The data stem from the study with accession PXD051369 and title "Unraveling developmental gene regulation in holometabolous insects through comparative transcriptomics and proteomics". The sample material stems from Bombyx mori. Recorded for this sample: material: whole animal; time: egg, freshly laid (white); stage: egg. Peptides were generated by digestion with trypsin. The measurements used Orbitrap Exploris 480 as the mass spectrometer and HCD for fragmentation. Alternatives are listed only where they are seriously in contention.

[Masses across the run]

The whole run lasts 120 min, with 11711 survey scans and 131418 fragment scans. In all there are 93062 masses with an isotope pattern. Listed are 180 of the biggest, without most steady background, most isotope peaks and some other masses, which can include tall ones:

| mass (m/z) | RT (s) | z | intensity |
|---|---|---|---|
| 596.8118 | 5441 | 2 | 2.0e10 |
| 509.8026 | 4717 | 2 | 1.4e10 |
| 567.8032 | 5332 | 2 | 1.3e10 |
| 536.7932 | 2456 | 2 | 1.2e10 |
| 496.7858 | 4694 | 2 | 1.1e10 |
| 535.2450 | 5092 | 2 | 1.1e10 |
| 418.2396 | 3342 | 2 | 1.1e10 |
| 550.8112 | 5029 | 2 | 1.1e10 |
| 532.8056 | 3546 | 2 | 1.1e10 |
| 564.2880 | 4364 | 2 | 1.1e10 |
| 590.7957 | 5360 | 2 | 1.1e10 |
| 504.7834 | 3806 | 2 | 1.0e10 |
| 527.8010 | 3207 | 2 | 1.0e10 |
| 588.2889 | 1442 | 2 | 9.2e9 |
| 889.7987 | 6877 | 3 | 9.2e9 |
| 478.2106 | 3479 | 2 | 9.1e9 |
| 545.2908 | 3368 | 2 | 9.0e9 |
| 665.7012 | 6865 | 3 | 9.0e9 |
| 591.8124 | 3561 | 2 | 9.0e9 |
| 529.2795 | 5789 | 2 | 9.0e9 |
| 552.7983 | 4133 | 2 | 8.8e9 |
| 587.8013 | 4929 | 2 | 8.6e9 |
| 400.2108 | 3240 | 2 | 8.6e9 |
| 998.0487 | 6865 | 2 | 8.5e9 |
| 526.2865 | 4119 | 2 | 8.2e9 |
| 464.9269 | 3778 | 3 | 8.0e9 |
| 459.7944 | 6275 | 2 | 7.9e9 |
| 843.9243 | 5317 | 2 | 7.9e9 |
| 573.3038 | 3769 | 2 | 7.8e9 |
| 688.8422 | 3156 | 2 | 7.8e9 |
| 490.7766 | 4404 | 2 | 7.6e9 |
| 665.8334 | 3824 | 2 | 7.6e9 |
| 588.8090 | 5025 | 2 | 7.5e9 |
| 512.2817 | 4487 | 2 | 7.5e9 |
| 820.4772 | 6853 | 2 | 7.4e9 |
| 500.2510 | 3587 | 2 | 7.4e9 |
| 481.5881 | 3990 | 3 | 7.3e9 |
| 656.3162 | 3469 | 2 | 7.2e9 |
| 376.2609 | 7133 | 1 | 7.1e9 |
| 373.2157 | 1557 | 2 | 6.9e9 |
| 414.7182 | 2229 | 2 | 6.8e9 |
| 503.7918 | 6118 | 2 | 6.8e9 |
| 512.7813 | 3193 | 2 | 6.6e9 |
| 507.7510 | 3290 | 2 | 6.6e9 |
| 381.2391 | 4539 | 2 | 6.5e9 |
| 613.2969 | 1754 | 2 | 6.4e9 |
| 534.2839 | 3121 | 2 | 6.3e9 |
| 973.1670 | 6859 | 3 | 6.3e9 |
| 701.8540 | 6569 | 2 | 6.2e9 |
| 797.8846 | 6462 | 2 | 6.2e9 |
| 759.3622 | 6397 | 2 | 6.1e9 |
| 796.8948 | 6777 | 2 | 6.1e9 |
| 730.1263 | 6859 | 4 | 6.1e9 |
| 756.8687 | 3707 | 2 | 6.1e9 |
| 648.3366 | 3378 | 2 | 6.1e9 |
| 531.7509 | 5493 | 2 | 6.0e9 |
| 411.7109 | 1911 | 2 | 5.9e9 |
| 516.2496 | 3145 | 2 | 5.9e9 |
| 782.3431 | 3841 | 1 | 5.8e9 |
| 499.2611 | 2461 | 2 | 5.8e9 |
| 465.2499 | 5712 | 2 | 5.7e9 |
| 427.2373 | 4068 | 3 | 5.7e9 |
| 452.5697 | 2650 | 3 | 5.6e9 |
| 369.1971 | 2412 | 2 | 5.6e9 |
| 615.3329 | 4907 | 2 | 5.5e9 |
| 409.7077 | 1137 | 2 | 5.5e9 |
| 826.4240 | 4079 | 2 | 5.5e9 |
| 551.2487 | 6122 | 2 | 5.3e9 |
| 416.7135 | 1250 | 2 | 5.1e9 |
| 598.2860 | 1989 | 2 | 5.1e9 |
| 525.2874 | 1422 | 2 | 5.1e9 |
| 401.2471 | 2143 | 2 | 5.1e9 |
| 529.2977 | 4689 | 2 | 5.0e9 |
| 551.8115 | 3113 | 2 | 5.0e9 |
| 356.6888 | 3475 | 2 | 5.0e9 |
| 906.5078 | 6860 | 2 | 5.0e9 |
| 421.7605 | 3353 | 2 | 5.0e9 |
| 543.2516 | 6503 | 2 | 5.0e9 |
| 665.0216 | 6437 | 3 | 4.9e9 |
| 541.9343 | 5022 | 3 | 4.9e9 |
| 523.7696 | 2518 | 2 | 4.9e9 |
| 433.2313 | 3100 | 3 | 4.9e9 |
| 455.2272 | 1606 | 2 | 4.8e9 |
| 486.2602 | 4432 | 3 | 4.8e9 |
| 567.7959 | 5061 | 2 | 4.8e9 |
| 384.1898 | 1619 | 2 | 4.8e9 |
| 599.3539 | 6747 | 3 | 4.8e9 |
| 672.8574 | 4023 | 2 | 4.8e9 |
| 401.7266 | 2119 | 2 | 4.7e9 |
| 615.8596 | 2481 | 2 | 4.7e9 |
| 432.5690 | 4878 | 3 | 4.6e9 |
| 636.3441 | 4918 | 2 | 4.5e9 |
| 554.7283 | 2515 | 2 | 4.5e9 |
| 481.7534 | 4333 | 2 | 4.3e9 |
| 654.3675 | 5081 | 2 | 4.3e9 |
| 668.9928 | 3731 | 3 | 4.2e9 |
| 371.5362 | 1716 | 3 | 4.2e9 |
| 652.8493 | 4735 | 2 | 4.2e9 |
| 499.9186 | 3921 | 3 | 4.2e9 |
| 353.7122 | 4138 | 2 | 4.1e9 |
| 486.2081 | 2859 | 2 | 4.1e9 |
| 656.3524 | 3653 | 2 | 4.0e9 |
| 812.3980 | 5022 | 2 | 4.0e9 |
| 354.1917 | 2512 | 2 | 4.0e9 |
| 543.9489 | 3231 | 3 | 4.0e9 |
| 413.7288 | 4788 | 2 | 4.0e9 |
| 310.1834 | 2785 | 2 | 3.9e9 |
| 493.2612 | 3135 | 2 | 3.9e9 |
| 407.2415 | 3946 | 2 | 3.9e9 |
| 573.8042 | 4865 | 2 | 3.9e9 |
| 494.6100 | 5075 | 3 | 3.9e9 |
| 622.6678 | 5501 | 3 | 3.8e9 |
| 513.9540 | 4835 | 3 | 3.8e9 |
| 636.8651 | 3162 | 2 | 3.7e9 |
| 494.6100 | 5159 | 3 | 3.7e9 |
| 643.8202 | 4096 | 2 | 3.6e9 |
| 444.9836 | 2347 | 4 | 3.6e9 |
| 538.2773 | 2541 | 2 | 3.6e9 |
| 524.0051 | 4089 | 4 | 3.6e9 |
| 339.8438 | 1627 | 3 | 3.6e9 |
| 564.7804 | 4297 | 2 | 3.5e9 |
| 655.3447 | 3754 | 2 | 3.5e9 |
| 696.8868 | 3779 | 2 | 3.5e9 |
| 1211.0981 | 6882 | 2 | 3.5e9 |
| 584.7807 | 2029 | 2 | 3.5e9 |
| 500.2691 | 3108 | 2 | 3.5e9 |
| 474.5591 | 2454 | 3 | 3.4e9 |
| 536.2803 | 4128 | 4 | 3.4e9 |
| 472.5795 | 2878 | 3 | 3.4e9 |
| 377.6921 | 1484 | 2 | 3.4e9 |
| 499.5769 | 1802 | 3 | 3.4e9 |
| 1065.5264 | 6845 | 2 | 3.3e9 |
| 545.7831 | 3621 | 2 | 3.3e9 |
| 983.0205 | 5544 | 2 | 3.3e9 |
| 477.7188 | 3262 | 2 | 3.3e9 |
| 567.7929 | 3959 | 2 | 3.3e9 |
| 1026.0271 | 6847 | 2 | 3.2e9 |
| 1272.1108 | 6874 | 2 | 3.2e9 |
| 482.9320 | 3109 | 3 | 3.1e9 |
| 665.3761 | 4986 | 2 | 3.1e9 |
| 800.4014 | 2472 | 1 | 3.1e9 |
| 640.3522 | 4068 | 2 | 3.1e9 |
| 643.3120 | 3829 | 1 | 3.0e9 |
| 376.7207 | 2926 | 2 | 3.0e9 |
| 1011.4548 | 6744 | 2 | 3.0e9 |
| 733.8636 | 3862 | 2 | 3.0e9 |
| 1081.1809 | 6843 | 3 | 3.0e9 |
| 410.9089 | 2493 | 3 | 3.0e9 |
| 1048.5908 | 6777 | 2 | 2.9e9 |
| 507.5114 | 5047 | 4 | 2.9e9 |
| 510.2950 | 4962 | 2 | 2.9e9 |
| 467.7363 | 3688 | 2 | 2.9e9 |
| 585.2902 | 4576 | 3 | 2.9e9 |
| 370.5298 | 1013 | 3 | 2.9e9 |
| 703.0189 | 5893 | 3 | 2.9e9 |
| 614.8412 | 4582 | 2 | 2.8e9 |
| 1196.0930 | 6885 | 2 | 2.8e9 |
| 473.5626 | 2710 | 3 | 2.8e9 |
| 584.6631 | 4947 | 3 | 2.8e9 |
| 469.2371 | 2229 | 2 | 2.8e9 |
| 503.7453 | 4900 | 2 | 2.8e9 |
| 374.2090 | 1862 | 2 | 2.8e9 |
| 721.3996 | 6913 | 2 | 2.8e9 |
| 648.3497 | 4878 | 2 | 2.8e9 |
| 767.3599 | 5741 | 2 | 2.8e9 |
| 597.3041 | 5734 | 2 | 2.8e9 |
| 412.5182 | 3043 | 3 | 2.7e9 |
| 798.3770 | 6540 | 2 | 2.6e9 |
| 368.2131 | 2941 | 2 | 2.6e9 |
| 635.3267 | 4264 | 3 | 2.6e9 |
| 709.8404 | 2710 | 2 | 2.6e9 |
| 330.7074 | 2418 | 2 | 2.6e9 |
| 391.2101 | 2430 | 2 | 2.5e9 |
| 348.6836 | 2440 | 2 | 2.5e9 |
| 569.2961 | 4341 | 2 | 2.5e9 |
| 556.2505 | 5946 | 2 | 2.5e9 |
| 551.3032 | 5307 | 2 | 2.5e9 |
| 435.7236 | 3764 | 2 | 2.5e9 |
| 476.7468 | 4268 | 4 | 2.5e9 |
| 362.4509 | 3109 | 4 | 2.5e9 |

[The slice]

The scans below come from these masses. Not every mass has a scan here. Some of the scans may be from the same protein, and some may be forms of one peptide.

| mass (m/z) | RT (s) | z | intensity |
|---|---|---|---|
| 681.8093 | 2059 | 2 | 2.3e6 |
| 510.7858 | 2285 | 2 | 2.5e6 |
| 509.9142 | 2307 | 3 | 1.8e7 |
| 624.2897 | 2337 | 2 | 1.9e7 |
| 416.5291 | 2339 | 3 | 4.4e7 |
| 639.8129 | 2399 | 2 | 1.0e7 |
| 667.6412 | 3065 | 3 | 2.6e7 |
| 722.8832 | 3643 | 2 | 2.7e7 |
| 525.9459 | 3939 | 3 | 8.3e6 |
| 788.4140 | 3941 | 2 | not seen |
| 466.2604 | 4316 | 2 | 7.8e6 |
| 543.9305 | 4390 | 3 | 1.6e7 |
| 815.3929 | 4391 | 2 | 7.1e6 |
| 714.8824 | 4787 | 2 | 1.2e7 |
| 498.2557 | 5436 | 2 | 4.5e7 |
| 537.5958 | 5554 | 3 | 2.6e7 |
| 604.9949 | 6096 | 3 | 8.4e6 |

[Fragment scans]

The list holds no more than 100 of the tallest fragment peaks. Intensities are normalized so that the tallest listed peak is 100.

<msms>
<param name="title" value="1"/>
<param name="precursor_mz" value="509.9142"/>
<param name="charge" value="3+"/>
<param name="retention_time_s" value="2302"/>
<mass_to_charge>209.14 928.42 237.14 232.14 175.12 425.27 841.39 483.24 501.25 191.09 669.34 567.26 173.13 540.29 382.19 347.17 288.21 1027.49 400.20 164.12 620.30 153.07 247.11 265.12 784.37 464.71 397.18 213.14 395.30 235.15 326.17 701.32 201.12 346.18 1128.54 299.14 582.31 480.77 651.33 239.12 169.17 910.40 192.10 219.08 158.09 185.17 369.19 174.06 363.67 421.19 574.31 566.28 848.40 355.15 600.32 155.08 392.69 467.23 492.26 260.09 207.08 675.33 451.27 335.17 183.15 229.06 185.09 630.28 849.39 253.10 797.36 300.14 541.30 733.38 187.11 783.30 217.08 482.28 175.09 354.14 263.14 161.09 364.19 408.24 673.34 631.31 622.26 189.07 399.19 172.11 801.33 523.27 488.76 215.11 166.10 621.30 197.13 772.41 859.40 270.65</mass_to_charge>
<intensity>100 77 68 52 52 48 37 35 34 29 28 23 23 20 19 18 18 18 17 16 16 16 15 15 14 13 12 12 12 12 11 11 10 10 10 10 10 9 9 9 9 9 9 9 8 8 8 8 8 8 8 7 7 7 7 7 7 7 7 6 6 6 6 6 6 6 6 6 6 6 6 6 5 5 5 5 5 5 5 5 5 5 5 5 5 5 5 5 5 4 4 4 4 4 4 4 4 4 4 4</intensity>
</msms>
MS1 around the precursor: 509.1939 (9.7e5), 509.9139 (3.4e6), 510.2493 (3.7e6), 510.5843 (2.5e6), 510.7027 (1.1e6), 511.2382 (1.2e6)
Possible sequences:
#1 HVYTVSGDEDHIR (99%)
From: Cathepsin B (Q9BLI9)
Explained peaks: 209.14 -> a(2) | 928.42 -> y(8) | 237.14 -> b(2) | 175.12 -> y(1) | 425.27 -> y(3) | 841.39 -> y(7) | 483.24 -> b(4)-H2O | 501.25 -> b(4) | 669.34 -> y(5) | 173.13 -> int(TV-CO) | 540.29 -> y(4) | 382.19 -> b(3)-H2O | 288.21 -> y(2) | 1027.49 -> y(9) | 400.20 -> b(3) | 247.11 -> int(YT-H2O) | 265.12 -> int(YT) | 784.37 -> y(6) | 464.71 -> y(8)(2+) | 213.14 -> y(3)(2+) | 235.15 -> int(VY-CO) | 326.17 -> y(5)-H2O(2+) | 201.12 -> int(TV) | 346.18 -> int(VYT-H2O) | 1128.54 -> y(10) | 582.31 -> b(5)-H2O | 651.33 -> y(5)-H2O | 910.40 -> y(8)-H2O | 158.09 -> y(1)-NH3 | 600.32 -> b(5) | 392.69 -> y(6)(2+) | 260.09 -> int(SGD) | 335.17 -> y(5)(2+) | 253.10 -> int(DH) | 187.11 -> int(VS) | 263.14 -> int(VY) | 364.19 -> int(VYT) | 408.24 -> y(3)-NH3 | 523.27 -> y(4)-NH3 | 859.40 -> b(8) | 270.65 -> y(4)(2+)

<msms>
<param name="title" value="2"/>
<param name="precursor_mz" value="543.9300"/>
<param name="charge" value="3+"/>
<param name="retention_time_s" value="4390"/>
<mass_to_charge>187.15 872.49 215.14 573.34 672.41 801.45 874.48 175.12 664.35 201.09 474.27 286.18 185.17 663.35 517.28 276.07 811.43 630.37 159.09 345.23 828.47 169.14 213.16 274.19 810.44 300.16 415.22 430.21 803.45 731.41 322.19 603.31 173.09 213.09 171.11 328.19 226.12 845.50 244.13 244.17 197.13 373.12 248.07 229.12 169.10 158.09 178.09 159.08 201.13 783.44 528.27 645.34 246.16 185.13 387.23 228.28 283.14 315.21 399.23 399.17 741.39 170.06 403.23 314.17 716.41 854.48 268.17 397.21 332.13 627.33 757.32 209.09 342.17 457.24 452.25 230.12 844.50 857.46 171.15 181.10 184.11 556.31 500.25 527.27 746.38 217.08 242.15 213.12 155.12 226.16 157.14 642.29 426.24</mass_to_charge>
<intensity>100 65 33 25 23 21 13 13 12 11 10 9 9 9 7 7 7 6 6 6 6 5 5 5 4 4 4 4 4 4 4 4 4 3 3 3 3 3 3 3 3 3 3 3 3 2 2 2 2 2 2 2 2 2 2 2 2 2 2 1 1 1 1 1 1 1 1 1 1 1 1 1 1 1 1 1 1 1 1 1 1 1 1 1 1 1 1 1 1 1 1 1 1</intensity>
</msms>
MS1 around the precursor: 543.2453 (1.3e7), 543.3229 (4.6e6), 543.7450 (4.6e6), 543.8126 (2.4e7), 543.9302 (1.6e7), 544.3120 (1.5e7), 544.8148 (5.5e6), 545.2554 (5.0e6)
Possible sequences:
#1 DKWPDC[Carbamidomethyl]PTLNEVR (90%)
From: Cathepsin B (Q9BLI9)
Explained peaks: 175.12 -> y(1) | 517.28 -> y(4) | 811.43 -> y(7)-NH3 | 630.37 -> y(5) | 159.09 -> Imm-W | 828.47 -> y(7) | 274.19 -> y(2) | 810.44 -> y(7)-H2O | 430.21 -> b(3) | 731.41 -> y(6) | 226.12 -> b(2)-H2O | 244.13 -> b(2) | 158.09 -> y(1)-NH3 | 403.23 -> y(3) | 500.25 -> y(4)-NH3 | 527.27 -> b(4) | 642.29 -> b(5)

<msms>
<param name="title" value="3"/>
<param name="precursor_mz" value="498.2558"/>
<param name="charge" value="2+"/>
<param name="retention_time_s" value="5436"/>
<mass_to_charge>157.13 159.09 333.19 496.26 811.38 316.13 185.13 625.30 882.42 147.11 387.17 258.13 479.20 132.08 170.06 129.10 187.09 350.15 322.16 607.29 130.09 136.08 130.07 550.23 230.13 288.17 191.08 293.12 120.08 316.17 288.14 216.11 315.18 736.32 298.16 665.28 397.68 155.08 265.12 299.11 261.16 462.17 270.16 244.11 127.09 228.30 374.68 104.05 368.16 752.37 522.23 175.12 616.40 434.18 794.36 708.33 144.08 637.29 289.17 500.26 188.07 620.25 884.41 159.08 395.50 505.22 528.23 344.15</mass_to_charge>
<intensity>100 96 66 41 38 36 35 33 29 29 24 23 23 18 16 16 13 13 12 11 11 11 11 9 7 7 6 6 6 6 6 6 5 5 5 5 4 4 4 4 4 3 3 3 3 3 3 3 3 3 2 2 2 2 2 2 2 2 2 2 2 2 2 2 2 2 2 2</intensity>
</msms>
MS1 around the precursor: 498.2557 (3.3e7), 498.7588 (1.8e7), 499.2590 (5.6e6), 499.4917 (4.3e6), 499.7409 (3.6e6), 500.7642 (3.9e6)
Possible sequences:
#1 LAWEYWK (99%)
From: Cathepsin B (Q9BLI9)
Explained peaks: 157.13 -> a(2) | 159.09 -> Imm-W | 333.19 -> y(2) | 496.26 -> y(3) | 811.38 -> y(5) | 316.13 -> int(WE) | 185.13 -> b(2) | 625.30 -> y(4) | 882.42 -> y(6) | 147.11 -> y(1) | 387.17 -> int(AWE) | 258.13 -> int(AW) | 479.20 -> int(WEY) | 129.10 -> y(1)-H2O | 350.15 -> int(YW) | 322.16 -> int(YW-CO) | 607.29 -> y(4)-H2O | 130.09 -> y(1)-NH3 | 136.08 -> Imm-Y | 550.23 -> int(AWEY) | 230.13 -> int(AW-CO) | 293.12 -> int(EY) | 316.17 -> y(2)-NH3 | 288.14 -> int(WE-CO) | 315.18 -> y(2)-H2O | 665.28 -> int(WEYW) | 397.68 -> y(5)-NH3(2+) | 265.12 -> int(EY-CO) | 794.36 -> y(5)-NH3

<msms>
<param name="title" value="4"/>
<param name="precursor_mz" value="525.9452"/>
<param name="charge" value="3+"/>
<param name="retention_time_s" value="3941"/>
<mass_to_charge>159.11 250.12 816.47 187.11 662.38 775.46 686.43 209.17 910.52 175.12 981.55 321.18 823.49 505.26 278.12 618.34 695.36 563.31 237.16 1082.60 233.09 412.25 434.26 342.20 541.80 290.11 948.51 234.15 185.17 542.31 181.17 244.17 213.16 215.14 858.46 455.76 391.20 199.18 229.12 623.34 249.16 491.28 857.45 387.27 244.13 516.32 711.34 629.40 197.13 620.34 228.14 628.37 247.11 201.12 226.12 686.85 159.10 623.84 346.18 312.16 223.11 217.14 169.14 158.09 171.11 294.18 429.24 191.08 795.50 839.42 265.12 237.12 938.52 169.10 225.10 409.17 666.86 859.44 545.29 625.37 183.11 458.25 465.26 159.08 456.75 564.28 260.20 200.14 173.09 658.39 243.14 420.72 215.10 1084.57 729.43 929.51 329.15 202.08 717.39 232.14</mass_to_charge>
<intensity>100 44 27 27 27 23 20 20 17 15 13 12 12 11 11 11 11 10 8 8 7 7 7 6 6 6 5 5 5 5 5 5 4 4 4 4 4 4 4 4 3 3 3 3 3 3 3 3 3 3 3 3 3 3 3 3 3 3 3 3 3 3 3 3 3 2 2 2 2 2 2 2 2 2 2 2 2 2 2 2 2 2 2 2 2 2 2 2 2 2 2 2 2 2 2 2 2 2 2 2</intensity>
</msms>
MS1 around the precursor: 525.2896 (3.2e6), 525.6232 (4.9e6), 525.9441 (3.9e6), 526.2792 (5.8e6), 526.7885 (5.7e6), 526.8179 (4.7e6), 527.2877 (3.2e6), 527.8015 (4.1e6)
Possible sequences:
#1 SVGSYTASHGIELVR (99%)
From: alanine transaminase (A0A8R2LY49)
Explained peaks: 159.11 -> a(2) | 187.11 -> b(2) | 686.43 -> y(6) | 910.52 -> y(8) | 175.12 -> y(1) | 981.55 -> y(9) | 823.49 -> y(7) | 695.36 -> y(13)(2+) | 1082.60 -> y(10) | 412.25 -> y(7)(2+) | 342.20 -> int(ELV) | 541.80 -> y(10)(2+) | 185.17 -> int(LV-CO) | 213.16 -> int(LV) | 215.14 -> int(IE-CO) | 455.76 -> y(8)(2+) | 623.34 -> y(11)(2+) | 491.28 -> y(9)(2+) | 387.27 -> y(3) | 244.13 -> b(3) | 516.32 -> y(4) | 629.40 -> y(5) | 247.11 -> int(YT-H2O) | 226.12 -> b(3)-H2O | 686.85 -> y(13)-NH3(2+) | 158.09 -> y(1)-NH3 | 171.11 -> int(GI) | 265.12 -> int(YT) | 237.12 -> int(YT-CO) | 169.10 -> b(2)-H2O | 225.10 -> int(SH) | 409.17 -> int(GSYT) | 666.86 -> y(12)(2+) | 159.08 -> int(AS) | 173.09 -> int(TA) | 243.14 -> int(IE)

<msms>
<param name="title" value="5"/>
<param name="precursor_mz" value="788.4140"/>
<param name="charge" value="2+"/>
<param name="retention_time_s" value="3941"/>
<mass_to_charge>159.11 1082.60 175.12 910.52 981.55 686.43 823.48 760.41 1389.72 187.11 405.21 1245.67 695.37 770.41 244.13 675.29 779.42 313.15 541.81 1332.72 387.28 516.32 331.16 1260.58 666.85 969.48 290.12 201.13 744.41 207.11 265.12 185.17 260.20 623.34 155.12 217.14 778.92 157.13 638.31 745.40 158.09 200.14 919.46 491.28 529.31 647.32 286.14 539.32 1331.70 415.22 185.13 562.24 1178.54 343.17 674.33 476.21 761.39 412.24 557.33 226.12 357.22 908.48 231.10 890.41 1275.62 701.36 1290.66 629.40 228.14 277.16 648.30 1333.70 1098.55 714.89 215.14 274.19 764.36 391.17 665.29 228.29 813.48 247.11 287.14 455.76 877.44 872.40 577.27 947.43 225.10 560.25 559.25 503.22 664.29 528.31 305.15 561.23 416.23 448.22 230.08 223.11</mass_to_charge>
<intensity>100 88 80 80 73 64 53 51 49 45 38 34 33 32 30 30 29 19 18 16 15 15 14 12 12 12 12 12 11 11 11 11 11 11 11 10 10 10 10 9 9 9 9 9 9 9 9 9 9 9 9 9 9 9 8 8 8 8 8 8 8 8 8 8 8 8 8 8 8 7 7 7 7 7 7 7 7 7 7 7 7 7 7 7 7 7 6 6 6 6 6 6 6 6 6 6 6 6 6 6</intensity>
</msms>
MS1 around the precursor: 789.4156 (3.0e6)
The same neutral mass as scan 4, in a different charge state and at about the same time. Recurring here: that scan's y(8)(2+), y(9), y(9)(2+), y(10), y(10)(2+), y(11)(2+), y(12)(2+) and y(13)(2+).
Possible sequences:
#1 SVGSYTASHGIELVR (99%)
From: alanine transaminase (A0A8R2LY49)
Explained peaks: 159.11 -> a(2) | 1082.60 -> y(10) | 175.12 -> y(1) | 910.52 -> y(8) | 981.55 -> y(9) | 686.43 -> y(6) | 823.48 -> y(7) | 1389.72 -> y(13) | 187.11 -> b(2) | 1245.67 -> y(11) | 695.37 -> y(13)(2+) | 244.13 -> b(3) | 779.42 -> prec-H2O(2+) | 313.15 -> b(4)-H2O | 541.81 -> y(10)(2+) | 1332.72 -> y(12) | 387.28 -> y(3) | 516.32 -> y(4) | 331.16 -> b(4) | 666.85 -> y(12)(2+) | 265.12 -> int(YT) | 623.34 -> y(11)(2+) | 158.09 -> y(1)-NH3 | 491.28 -> y(9)(2+) | 476.21 -> b(5)-H2O | 412.24 -> y(7)(2+) | 226.12 -> b(3)-H2O | 890.41 -> b(9) | 701.36 -> b(14)(2+) | 629.40 -> y(5) | 648.30 -> b(7)-H2O | 274.19 -> y(2) | 247.11 -> int(YT-H2O) | 455.76 -> y(8)(2+) | 872.40 -> b(9)-H2O | 577.27 -> b(6)-H2O | 947.43 -> b(10) | 225.10 -> int(SH)

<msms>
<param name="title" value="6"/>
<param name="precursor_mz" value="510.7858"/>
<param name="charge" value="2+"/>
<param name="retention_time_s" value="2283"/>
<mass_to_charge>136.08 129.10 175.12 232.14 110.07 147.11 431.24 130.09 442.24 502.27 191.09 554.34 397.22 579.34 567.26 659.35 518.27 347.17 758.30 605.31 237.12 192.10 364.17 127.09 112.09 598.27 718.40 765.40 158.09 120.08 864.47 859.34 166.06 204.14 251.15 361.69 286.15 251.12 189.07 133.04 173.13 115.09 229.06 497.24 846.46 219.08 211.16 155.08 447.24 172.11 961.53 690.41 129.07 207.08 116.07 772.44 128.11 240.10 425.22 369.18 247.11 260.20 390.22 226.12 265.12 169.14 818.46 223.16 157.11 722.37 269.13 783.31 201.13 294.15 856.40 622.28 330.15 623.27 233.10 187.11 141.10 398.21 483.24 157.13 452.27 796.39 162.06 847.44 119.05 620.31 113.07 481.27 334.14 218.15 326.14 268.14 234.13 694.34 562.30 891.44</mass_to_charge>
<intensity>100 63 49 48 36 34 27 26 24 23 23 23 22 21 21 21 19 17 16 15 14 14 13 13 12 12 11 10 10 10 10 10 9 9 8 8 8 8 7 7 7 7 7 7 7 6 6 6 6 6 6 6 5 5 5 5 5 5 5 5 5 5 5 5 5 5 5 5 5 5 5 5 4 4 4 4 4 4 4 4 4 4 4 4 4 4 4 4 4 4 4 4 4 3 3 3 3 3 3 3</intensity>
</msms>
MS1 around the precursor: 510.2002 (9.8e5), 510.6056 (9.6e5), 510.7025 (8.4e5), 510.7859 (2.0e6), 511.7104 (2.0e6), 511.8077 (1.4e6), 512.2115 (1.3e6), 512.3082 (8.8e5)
Possible sequences:
#1 RVADYIQR (99%)
From: alanine transaminase (A0A8R2LY49)
Explained peaks: 136.08 -> Imm-Y | 175.12 -> y(1) | 442.24 -> b(4) | 502.27 -> prec-NH3(2+) | 579.34 -> y(4) | 605.31 -> b(5) | 112.09 -> Imm-R-NH3 | 718.40 -> b(6) | 765.40 -> y(6) | 158.09 -> y(1)-NH3 | 864.47 -> y(7) | 286.15 -> y(2)-NH3 | 846.46 -> b(7) | 425.22 -> b(4)-NH3 | 818.46 -> a(7) | 157.11 -> y(1)-H2O | 294.15 -> b(5)-H2O(2+) | 847.44 -> y(7)-NH3 | 562.30 -> y(4)-NH3

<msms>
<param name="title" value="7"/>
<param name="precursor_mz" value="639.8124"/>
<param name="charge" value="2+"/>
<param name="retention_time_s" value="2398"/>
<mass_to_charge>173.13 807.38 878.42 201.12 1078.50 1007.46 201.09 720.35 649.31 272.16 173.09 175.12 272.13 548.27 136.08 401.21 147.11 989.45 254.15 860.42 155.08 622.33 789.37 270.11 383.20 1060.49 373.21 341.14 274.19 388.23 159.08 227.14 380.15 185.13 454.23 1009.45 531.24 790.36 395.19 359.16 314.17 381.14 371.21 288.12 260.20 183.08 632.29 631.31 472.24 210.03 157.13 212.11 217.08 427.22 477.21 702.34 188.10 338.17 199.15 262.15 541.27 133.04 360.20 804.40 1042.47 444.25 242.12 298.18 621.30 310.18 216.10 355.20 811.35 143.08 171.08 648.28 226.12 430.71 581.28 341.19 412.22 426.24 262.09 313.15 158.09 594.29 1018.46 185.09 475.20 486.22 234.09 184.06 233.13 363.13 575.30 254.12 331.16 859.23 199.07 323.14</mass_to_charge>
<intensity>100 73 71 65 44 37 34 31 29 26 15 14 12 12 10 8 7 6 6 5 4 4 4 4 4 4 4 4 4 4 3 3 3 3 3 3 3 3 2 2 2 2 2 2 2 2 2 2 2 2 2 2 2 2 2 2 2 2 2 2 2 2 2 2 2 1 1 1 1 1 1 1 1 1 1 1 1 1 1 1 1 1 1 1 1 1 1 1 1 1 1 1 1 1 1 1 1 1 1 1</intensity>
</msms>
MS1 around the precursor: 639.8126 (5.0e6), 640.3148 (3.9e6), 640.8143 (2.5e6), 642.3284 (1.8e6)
Possible sequences:
#1 SLAEASATC[Carbamidomethyl]NVR (99%)
From: alanine transaminase (A0A8R2LY49)
Explained peaks: 173.13 -> a(2) | 807.38 -> y(7) | 878.42 -> y(8) | 201.12 -> b(2) | 1078.50 -> y(10) | 1007.46 -> y(9) | 201.09 -> int(AE) | 720.35 -> y(6) | 649.31 -> y(5) | 272.16 -> b(3) | 173.09 -> int(AT) | 175.12 -> y(1) | 272.13 -> int(AEA) | 548.27 -> y(4) | 401.21 -> b(4) | 989.45 -> y(9)-H2O | 254.15 -> b(3)-H2O | 860.42 -> y(8)-H2O | 155.08 -> int(AT-H2O) | 789.37 -> y(7)-H2O | 270.11 -> int(EAS-H2O) | 383.20 -> b(4)-H2O | 1060.49 -> y(10)-H2O | 373.21 -> a(4) | 274.19 -> y(2) | 388.23 -> y(3) | 159.08 -> int(AS) | 185.13 -> int(LA) | 454.23 -> b(5)-H2O | 531.24 -> y(4)-NH3 | 790.36 -> y(7)-NH3 | 395.19 -> y(7)-H2O(2+) | 359.16 -> int(AEAS) | 314.17 -> int(LAE) | 371.21 -> y(3)-NH3 | 288.12 -> int(EAS) | 183.08 -> int(AE-H2O) | 632.29 -> y(5)-NH3 | 631.31 -> y(5)-H2O | 472.24 -> b(5) | 157.13 -> int(LA-CO) | 702.34 -> y(6)-H2O | 541.27 -> b(6)-H2O | 133.04 -> Imm-C(cam) | 444.25 -> a(5) | 430.71 -> y(8)-H2O(2+) | 262.09 -> int(TC[Carbamidomethyl]) | 158.09 -> y(1)-NH3 | 475.20 -> int(TC[Carbamidomethyl]NV) | 234.09 -> int(TC[Carbamidomethyl]-CO) | 254.12 -> int(AEA-H2O) | 331.16 -> int(ASAT)

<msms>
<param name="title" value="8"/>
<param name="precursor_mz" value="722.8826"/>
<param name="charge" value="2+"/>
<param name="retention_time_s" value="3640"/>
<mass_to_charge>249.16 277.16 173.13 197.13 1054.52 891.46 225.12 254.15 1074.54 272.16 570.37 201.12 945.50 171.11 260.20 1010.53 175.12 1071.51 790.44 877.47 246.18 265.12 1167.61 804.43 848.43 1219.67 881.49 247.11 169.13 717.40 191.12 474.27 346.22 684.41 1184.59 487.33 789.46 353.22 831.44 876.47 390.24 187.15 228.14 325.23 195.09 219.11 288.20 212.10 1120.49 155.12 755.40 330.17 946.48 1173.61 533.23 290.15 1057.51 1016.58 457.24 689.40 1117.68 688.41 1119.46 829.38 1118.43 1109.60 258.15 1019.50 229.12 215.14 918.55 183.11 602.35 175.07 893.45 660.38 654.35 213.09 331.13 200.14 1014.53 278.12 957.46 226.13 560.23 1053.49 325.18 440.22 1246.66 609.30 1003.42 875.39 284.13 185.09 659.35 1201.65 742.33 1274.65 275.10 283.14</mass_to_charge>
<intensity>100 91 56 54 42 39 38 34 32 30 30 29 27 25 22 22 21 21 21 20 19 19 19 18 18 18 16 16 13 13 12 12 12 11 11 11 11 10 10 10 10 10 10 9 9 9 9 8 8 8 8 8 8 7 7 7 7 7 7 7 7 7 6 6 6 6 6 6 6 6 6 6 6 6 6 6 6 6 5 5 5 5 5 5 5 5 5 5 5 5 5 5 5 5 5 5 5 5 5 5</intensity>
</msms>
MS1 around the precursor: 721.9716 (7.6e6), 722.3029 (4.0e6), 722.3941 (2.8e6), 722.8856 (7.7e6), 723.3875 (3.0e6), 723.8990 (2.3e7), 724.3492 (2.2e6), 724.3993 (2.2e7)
Possible sequences:
#1 GLTVENM[Oxidation]NPNIVK (98%)
From: alanine transaminase (A0A8R2LY49)
Explained peaks: 254.15 -> b(3)-H2O | 1074.54 -> y(9) | 272.16 -> b(3) | 570.37 -> y(5) | 945.50 -> y(8) | 171.11 -> b(2) | 1010.53 -> y(9)-CH4SO | 246.18 -> y(2) | 881.49 -> y(8)-CH4SO | 684.41 -> y(6) | 353.22 -> b(4)-H2O | 831.44 -> y(7) | 1173.61 -> y(10) | 1057.51 -> y(9)-NH3 | 1109.60 -> y(10)-CH4SO | 875.39 -> b(8) | 1274.65 -> y(11)
Looks chimeric with: IYIYSSGSVQAQK/2 at m/z 722.38, with 277.16 -> b(2) | 390.24 -> b(3) | 474.27 -> y(4) | 717.40 -> y(7) | 804.43 -> y(8) | 891.46 -> y(9) | 1054.52 -> y(10) | 1167.61 -> y(11)

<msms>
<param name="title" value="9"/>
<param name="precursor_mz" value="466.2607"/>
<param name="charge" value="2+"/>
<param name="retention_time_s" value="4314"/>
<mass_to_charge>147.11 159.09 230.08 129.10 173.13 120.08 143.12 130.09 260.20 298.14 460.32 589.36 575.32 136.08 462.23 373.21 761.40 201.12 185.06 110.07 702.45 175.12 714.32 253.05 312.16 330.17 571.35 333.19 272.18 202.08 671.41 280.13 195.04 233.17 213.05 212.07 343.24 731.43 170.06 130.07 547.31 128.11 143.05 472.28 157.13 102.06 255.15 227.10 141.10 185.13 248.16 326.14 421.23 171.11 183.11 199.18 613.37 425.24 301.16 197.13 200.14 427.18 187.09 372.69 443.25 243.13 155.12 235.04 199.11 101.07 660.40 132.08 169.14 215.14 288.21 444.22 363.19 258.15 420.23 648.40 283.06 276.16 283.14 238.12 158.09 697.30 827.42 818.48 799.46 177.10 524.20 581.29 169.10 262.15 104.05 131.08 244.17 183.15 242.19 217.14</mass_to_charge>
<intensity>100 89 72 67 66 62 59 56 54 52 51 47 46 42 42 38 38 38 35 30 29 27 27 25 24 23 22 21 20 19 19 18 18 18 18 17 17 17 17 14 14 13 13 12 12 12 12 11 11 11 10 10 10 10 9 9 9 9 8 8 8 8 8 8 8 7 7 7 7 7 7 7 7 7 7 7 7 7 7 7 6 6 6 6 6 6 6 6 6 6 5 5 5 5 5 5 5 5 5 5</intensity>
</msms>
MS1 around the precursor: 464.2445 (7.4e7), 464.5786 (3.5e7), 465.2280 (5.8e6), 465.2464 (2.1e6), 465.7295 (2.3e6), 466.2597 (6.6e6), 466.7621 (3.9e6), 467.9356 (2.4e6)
Possible sequences:
#1 DNIESIIK (85%)
From: alanine transaminase (A0A8R2LY49)
Explained peaks: 147.11 -> y(1) | 230.08 -> b(2) | 129.10 -> y(1)-H2O | 130.09 -> y(1)-NH3 | 260.20 -> y(2) | 460.32 -> y(4) | 589.36 -> y(5) | 702.45 -> y(6) | 312.16 -> int(IES-H2O) | 330.17 -> int(IES) | 571.35 -> y(5)-H2O | 202.08 -> a(2) | 213.05 -> b(2)-NH3 | 212.07 -> b(2)-H2O | 102.06 -> Imm-E | 326.14 -> b(3)-NH3 | 443.25 -> int(IESI) | 799.46 -> y(7)-NH3 | 242.19 -> y(2)-H2O

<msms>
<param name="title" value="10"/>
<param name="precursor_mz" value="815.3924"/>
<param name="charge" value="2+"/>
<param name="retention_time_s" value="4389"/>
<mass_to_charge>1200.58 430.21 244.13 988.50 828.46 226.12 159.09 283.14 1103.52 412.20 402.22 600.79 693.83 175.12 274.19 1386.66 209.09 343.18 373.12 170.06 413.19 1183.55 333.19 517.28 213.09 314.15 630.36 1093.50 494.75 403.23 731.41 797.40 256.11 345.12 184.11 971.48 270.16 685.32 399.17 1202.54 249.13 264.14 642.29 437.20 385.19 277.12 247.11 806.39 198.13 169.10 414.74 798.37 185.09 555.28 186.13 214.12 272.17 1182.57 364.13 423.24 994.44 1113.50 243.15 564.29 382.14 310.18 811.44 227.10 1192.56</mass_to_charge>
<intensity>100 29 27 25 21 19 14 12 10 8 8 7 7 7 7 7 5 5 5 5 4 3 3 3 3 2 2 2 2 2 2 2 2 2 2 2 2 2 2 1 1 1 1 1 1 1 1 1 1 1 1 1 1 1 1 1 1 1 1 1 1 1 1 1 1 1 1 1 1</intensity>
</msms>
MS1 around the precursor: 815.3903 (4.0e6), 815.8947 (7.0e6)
Same neutral mass as scan 2, at another charge and at about the same time. Recurring here: that scan's b(5), y(1), y(2), y(3), y(4), y(5), y(6) and y(7).
Possible sequences:
#1 DKWPDC[Carbamidomethyl]PTLNEVR (99%)
From: Cathepsin B (Q9BLI9)
Explained peaks: 1200.58 -> y(10) | 430.21 -> b(3) | 244.13 -> b(2) | 988.50 -> y(8) | 828.46 -> y(7) | 226.12 -> b(2)-H2O | 159.09 -> Imm-W | 1103.52 -> y(9) | 412.20 -> b(3)-H2O | 402.22 -> a(3) | 600.79 -> y(10)(2+) | 693.83 -> y(11)(2+) | 175.12 -> y(1) | 274.19 -> y(2) | 1386.66 -> y(11) | 373.12 -> int(PDC[Carbamidomethyl]) | 413.19 -> b(3)-NH3 | 1183.55 -> y(10)-NH3 | 517.28 -> y(4) | 213.09 -> int(PD) | 630.36 -> y(5) | 494.75 -> y(8)(2+) | 403.23 -> y(3) | 731.41 -> y(6) | 685.32 -> y(11)-NH3(2+) | 399.17 -> int(WPD) | 642.29 -> b(5) | 806.39 -> prec-H2O(2+) | 414.74 -> y(7)(2+) | 185.09 -> int(PD-CO) | 555.28 -> int(PTLNE) | 1182.57 -> y(10)-H2O | 811.44 -> y(7)-NH3 | 227.10 -> b(2)-NH3

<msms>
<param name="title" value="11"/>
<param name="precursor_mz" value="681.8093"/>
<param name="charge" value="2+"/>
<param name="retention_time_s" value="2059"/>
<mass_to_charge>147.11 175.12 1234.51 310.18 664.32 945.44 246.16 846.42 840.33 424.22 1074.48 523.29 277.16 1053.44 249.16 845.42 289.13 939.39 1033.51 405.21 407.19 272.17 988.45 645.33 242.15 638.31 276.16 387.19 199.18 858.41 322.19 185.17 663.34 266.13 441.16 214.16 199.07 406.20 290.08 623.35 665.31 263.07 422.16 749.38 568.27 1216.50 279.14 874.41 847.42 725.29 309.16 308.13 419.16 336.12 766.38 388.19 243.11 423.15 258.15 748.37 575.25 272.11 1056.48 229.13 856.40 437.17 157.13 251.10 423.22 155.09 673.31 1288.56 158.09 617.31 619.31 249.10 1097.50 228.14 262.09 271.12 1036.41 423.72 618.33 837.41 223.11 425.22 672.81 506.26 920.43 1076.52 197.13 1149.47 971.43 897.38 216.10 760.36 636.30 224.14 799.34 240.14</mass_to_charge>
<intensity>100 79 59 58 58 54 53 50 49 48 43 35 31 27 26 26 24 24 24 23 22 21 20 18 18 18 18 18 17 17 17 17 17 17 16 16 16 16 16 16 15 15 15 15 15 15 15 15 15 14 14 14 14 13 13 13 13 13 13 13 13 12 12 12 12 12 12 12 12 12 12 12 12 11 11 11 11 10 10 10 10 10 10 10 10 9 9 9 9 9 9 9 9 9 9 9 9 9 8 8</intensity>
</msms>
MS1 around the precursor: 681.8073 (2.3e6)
Possible sequences:
#1 KC[Carbamidomethyl]ESGYDVNYK (99%)
From: Cathepsin B (Q9BLI9)
Explained peaks: 147.11 -> y(1) | 1234.51 -> y(10) | 310.18 -> y(2) | 945.44 -> y(8) | 840.33 -> b(7) | 424.22 -> y(3) | 1074.48 -> y(9) | 523.29 -> y(4) | 1053.44 -> b(9) | 289.13 -> b(2) | 939.39 -> b(8) | 407.19 -> y(3)-NH3 | 638.31 -> y(5) | 858.41 -> y(7) | 1216.50 -> b(10) | 725.29 -> b(6) | 308.13 -> int(SGY) | 336.12 -> int(GYD) | 423.15 -> int(SGYD) | 272.11 -> b(2)-NH3 | 1056.48 -> y(9)-H2O | 437.17 -> int(ESGY) | 673.31 -> prec-H2O(2+)+i | 271.12 -> b(2)-H2O | 1036.41 -> b(9)-NH3 | 672.81 -> prec-H2O(2+) | 506.26 -> y(4)-NH3

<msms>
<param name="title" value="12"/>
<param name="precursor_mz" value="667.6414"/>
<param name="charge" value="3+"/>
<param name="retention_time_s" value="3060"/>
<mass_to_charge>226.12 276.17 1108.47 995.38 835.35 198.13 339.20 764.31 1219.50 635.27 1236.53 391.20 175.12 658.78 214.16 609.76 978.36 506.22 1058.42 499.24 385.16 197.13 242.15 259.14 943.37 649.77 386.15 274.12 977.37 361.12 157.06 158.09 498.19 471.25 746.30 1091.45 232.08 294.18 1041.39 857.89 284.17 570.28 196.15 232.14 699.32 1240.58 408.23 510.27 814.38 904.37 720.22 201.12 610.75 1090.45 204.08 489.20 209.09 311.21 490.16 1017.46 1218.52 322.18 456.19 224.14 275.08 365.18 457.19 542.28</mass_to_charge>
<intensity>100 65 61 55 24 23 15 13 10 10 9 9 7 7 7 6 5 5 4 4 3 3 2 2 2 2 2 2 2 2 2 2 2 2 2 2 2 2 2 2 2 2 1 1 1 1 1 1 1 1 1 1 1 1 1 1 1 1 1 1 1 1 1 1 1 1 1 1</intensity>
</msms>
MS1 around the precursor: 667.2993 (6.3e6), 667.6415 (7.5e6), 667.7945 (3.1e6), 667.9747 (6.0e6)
Possible sequences: unassigned

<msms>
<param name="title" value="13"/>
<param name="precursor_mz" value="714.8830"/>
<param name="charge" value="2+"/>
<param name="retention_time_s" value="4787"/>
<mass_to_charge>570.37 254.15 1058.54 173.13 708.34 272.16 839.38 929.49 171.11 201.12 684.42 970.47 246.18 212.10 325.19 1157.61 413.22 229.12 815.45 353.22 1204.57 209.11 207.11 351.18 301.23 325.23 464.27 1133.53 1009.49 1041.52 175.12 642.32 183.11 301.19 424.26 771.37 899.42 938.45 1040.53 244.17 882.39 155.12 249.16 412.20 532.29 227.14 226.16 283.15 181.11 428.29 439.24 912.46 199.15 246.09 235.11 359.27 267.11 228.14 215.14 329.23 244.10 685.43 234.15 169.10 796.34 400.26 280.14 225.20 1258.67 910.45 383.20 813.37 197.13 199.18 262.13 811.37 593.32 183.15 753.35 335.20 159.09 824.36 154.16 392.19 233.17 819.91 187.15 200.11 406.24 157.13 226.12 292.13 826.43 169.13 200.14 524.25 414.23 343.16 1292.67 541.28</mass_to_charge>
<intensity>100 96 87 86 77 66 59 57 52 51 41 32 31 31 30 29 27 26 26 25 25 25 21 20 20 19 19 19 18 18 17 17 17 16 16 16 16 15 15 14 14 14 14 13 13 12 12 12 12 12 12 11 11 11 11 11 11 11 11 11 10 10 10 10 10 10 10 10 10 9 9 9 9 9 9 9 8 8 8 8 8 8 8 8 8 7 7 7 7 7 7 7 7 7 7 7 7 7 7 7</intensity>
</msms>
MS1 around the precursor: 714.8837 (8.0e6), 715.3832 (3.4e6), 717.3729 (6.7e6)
Compared with scan 8, the neutral mass is about 16.00 Da lighter. Shared peaks include that scan's b(2), b(3), y(2) and y(5). Moved by the same mass: that scan's y(7) to 815.45, y(8) to 929.49, y(9) to 1058.54, y(10) to 1157.61, y(11) to 1258.67.
Possible sequences:
#1 GLTVENMNPNIVK (99%)
From: alanine transaminase (A0A8R2LY49)
Explained peaks: 570.37 -> y(5) | 254.15 -> b(3)-H2O | 1058.54 -> y(9) | 272.16 -> b(3) | 929.49 -> y(8) | 171.11 -> b(2) | 246.18 -> y(2) | 325.19 -> int(PNI) | 1157.61 -> y(10) | 815.45 -> y(7) | 353.22 -> b(4)-H2O | 1041.52 -> y(9)-NH3 | 424.26 -> int(PNIV) | 938.45 -> b(9)-H2O | 1040.53 -> y(9)-H2O | 244.17 -> a(3) | 359.27 -> y(3) | 1258.67 -> y(11) | 343.16 -> int(VEN)

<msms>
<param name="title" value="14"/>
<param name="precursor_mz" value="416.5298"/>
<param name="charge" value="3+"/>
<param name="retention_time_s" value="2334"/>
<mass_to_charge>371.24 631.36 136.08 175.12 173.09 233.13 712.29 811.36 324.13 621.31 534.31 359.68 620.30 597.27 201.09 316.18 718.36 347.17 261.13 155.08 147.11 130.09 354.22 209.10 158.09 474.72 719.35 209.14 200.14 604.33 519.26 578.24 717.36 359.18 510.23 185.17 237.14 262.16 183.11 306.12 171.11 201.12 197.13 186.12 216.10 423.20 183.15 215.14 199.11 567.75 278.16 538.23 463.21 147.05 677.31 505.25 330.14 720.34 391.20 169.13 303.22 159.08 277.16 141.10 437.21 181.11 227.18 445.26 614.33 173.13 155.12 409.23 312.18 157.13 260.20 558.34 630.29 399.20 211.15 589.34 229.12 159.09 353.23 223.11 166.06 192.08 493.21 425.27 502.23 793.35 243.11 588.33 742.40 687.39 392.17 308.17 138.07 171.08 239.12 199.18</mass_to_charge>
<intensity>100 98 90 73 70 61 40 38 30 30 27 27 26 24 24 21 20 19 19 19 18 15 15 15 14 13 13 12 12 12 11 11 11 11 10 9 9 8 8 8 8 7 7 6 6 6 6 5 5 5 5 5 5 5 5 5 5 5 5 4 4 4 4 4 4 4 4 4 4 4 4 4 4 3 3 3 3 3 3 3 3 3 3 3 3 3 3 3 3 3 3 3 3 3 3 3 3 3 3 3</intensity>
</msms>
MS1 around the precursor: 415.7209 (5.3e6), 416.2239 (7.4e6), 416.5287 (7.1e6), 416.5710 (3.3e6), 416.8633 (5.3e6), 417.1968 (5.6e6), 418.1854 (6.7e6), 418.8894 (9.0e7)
Possible sequences:
#1 LDAHVDSYGDR (99%)
From: Paralytic peptide binding protein 2 (PPBP2, B5BSX5)
Explained peaks: 136.08 -> Imm-Y | 175.12 -> y(1) | 712.29 -> y(6) | 811.36 -> y(7) | 324.13 -> int(DAH) | 597.27 -> y(5) | 347.17 -> y(3) | 158.09 -> y(1)-NH3 | 474.72 -> y(8)(2+) | 510.23 -> y(4) | 201.12 -> a(2) | 423.20 -> int(DAHV) | 567.75 -> y(10)(2+) | 330.14 -> y(3)-NH3 | 437.21 -> b(4) | 409.23 -> a(4) | 229.12 -> b(2) | 493.21 -> y(4)-NH3 | 793.35 -> y(7)-H2O | 308.17 -> int(AHV)

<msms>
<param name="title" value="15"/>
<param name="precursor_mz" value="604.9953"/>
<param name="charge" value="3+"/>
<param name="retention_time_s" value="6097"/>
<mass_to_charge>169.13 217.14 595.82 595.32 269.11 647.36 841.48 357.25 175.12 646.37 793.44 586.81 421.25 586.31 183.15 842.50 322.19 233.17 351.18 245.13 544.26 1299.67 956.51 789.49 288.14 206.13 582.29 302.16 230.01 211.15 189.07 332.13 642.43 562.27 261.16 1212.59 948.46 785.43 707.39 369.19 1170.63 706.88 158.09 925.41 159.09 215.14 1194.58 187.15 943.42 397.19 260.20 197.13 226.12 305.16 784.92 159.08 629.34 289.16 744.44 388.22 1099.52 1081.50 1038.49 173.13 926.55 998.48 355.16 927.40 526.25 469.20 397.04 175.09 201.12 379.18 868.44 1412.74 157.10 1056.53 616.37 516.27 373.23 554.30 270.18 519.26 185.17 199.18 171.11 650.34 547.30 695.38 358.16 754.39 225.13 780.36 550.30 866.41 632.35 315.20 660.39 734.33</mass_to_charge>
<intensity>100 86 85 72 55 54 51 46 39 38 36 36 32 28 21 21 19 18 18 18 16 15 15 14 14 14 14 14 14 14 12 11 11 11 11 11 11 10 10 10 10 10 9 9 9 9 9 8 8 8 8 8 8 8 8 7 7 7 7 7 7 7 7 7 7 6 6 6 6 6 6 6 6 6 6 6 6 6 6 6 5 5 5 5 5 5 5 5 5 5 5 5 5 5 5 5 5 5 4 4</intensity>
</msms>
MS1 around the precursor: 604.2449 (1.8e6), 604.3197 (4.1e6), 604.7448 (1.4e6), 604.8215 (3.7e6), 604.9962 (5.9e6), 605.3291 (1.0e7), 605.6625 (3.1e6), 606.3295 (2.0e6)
Possible sequences:
#1 IMGVIEDEHFATLPIK (99%)
From: Cathepsin B (Q9BLI9)
Explained peaks: 217.14 -> a(2) | 357.25 -> y(3) | 245.13 -> b(2) | 1299.67 -> y(11) | 789.49 -> y(7) | 302.16 -> b(3) | 642.43 -> y(6) | 785.43 -> y(14)(2+)+i | 707.39 -> y(12)(2+)+i | 1170.63 -> y(10) | 706.88 -> y(12)(2+) | 260.20 -> y(2) | 784.92 -> y(14)(2+) | 926.55 -> y(8) | 1412.74 -> y(12) | 650.34 -> y(11)(2+)

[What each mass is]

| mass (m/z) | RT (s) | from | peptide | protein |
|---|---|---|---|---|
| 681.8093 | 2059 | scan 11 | KC[Carbamidomethyl]ESGYDVNYK | Cathepsin B (Q9BLI9) |
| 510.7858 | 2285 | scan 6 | RVADYIQR | alanine transaminase (A0A8R2LY49) |
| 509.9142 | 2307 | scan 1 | HVYTVSGDEDHIR | Cathepsin B (Q9BLI9) |
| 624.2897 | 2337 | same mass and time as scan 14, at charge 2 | LDAHVDSYGDR | PPBP2 |
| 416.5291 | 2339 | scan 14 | LDAHVDSYGDR | PPBP2 |
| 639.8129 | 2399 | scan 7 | SLAEASATC[Carbamidomethyl]NVR | alanine transaminase (A0A8R2LY49) |
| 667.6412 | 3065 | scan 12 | unknown | - |
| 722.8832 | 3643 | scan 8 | GLTVENM[Oxidation]NPNIVK | alanine transaminase (A0A8R2LY49) |
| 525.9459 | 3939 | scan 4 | SVGSYTASHGIELVR | alanine transaminase (A0A8R2LY49) |
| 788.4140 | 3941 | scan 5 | SVGSYTASHGIELVR | alanine transaminase (A0A8R2LY49) |
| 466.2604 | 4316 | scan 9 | DNIESIIK | alanine transaminase (A0A8R2LY49) |
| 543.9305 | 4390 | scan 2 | DKWPDC[Carbamidomethyl]PTLNEVR | Cathepsin B (Q9BLI9) |
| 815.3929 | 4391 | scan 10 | DKWPDC[Carbamidomethyl]PTLNEVR | Cathepsin B (Q9BLI9) |
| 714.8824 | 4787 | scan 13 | GLTVENMNPNIVK | alanine transaminase (A0A8R2LY49) |
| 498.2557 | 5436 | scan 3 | LAWEYWK | Cathepsin B (Q9BLI9) |
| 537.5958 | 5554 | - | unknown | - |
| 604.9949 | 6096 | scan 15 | IMGVIEDEHFATLPIK | Cathepsin B (Q9BLI9) |

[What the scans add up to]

- Scans 1, 2, 3, 10, 11 and 15: 5 peptides of Cathepsin B (Q9BLI9). These scans cover residues 58-73, 91-103, 159-165, 212-222 and 230-242 of its 337 residues.
- Scans 4, 5, 6, 7, 8, 9 and 13: 5 peptides of alanine transaminase (A0A8R2LY49). These scans cover residues 41-53, 140-154, 156-163, 244-255 and 273-280 of its 516 residues.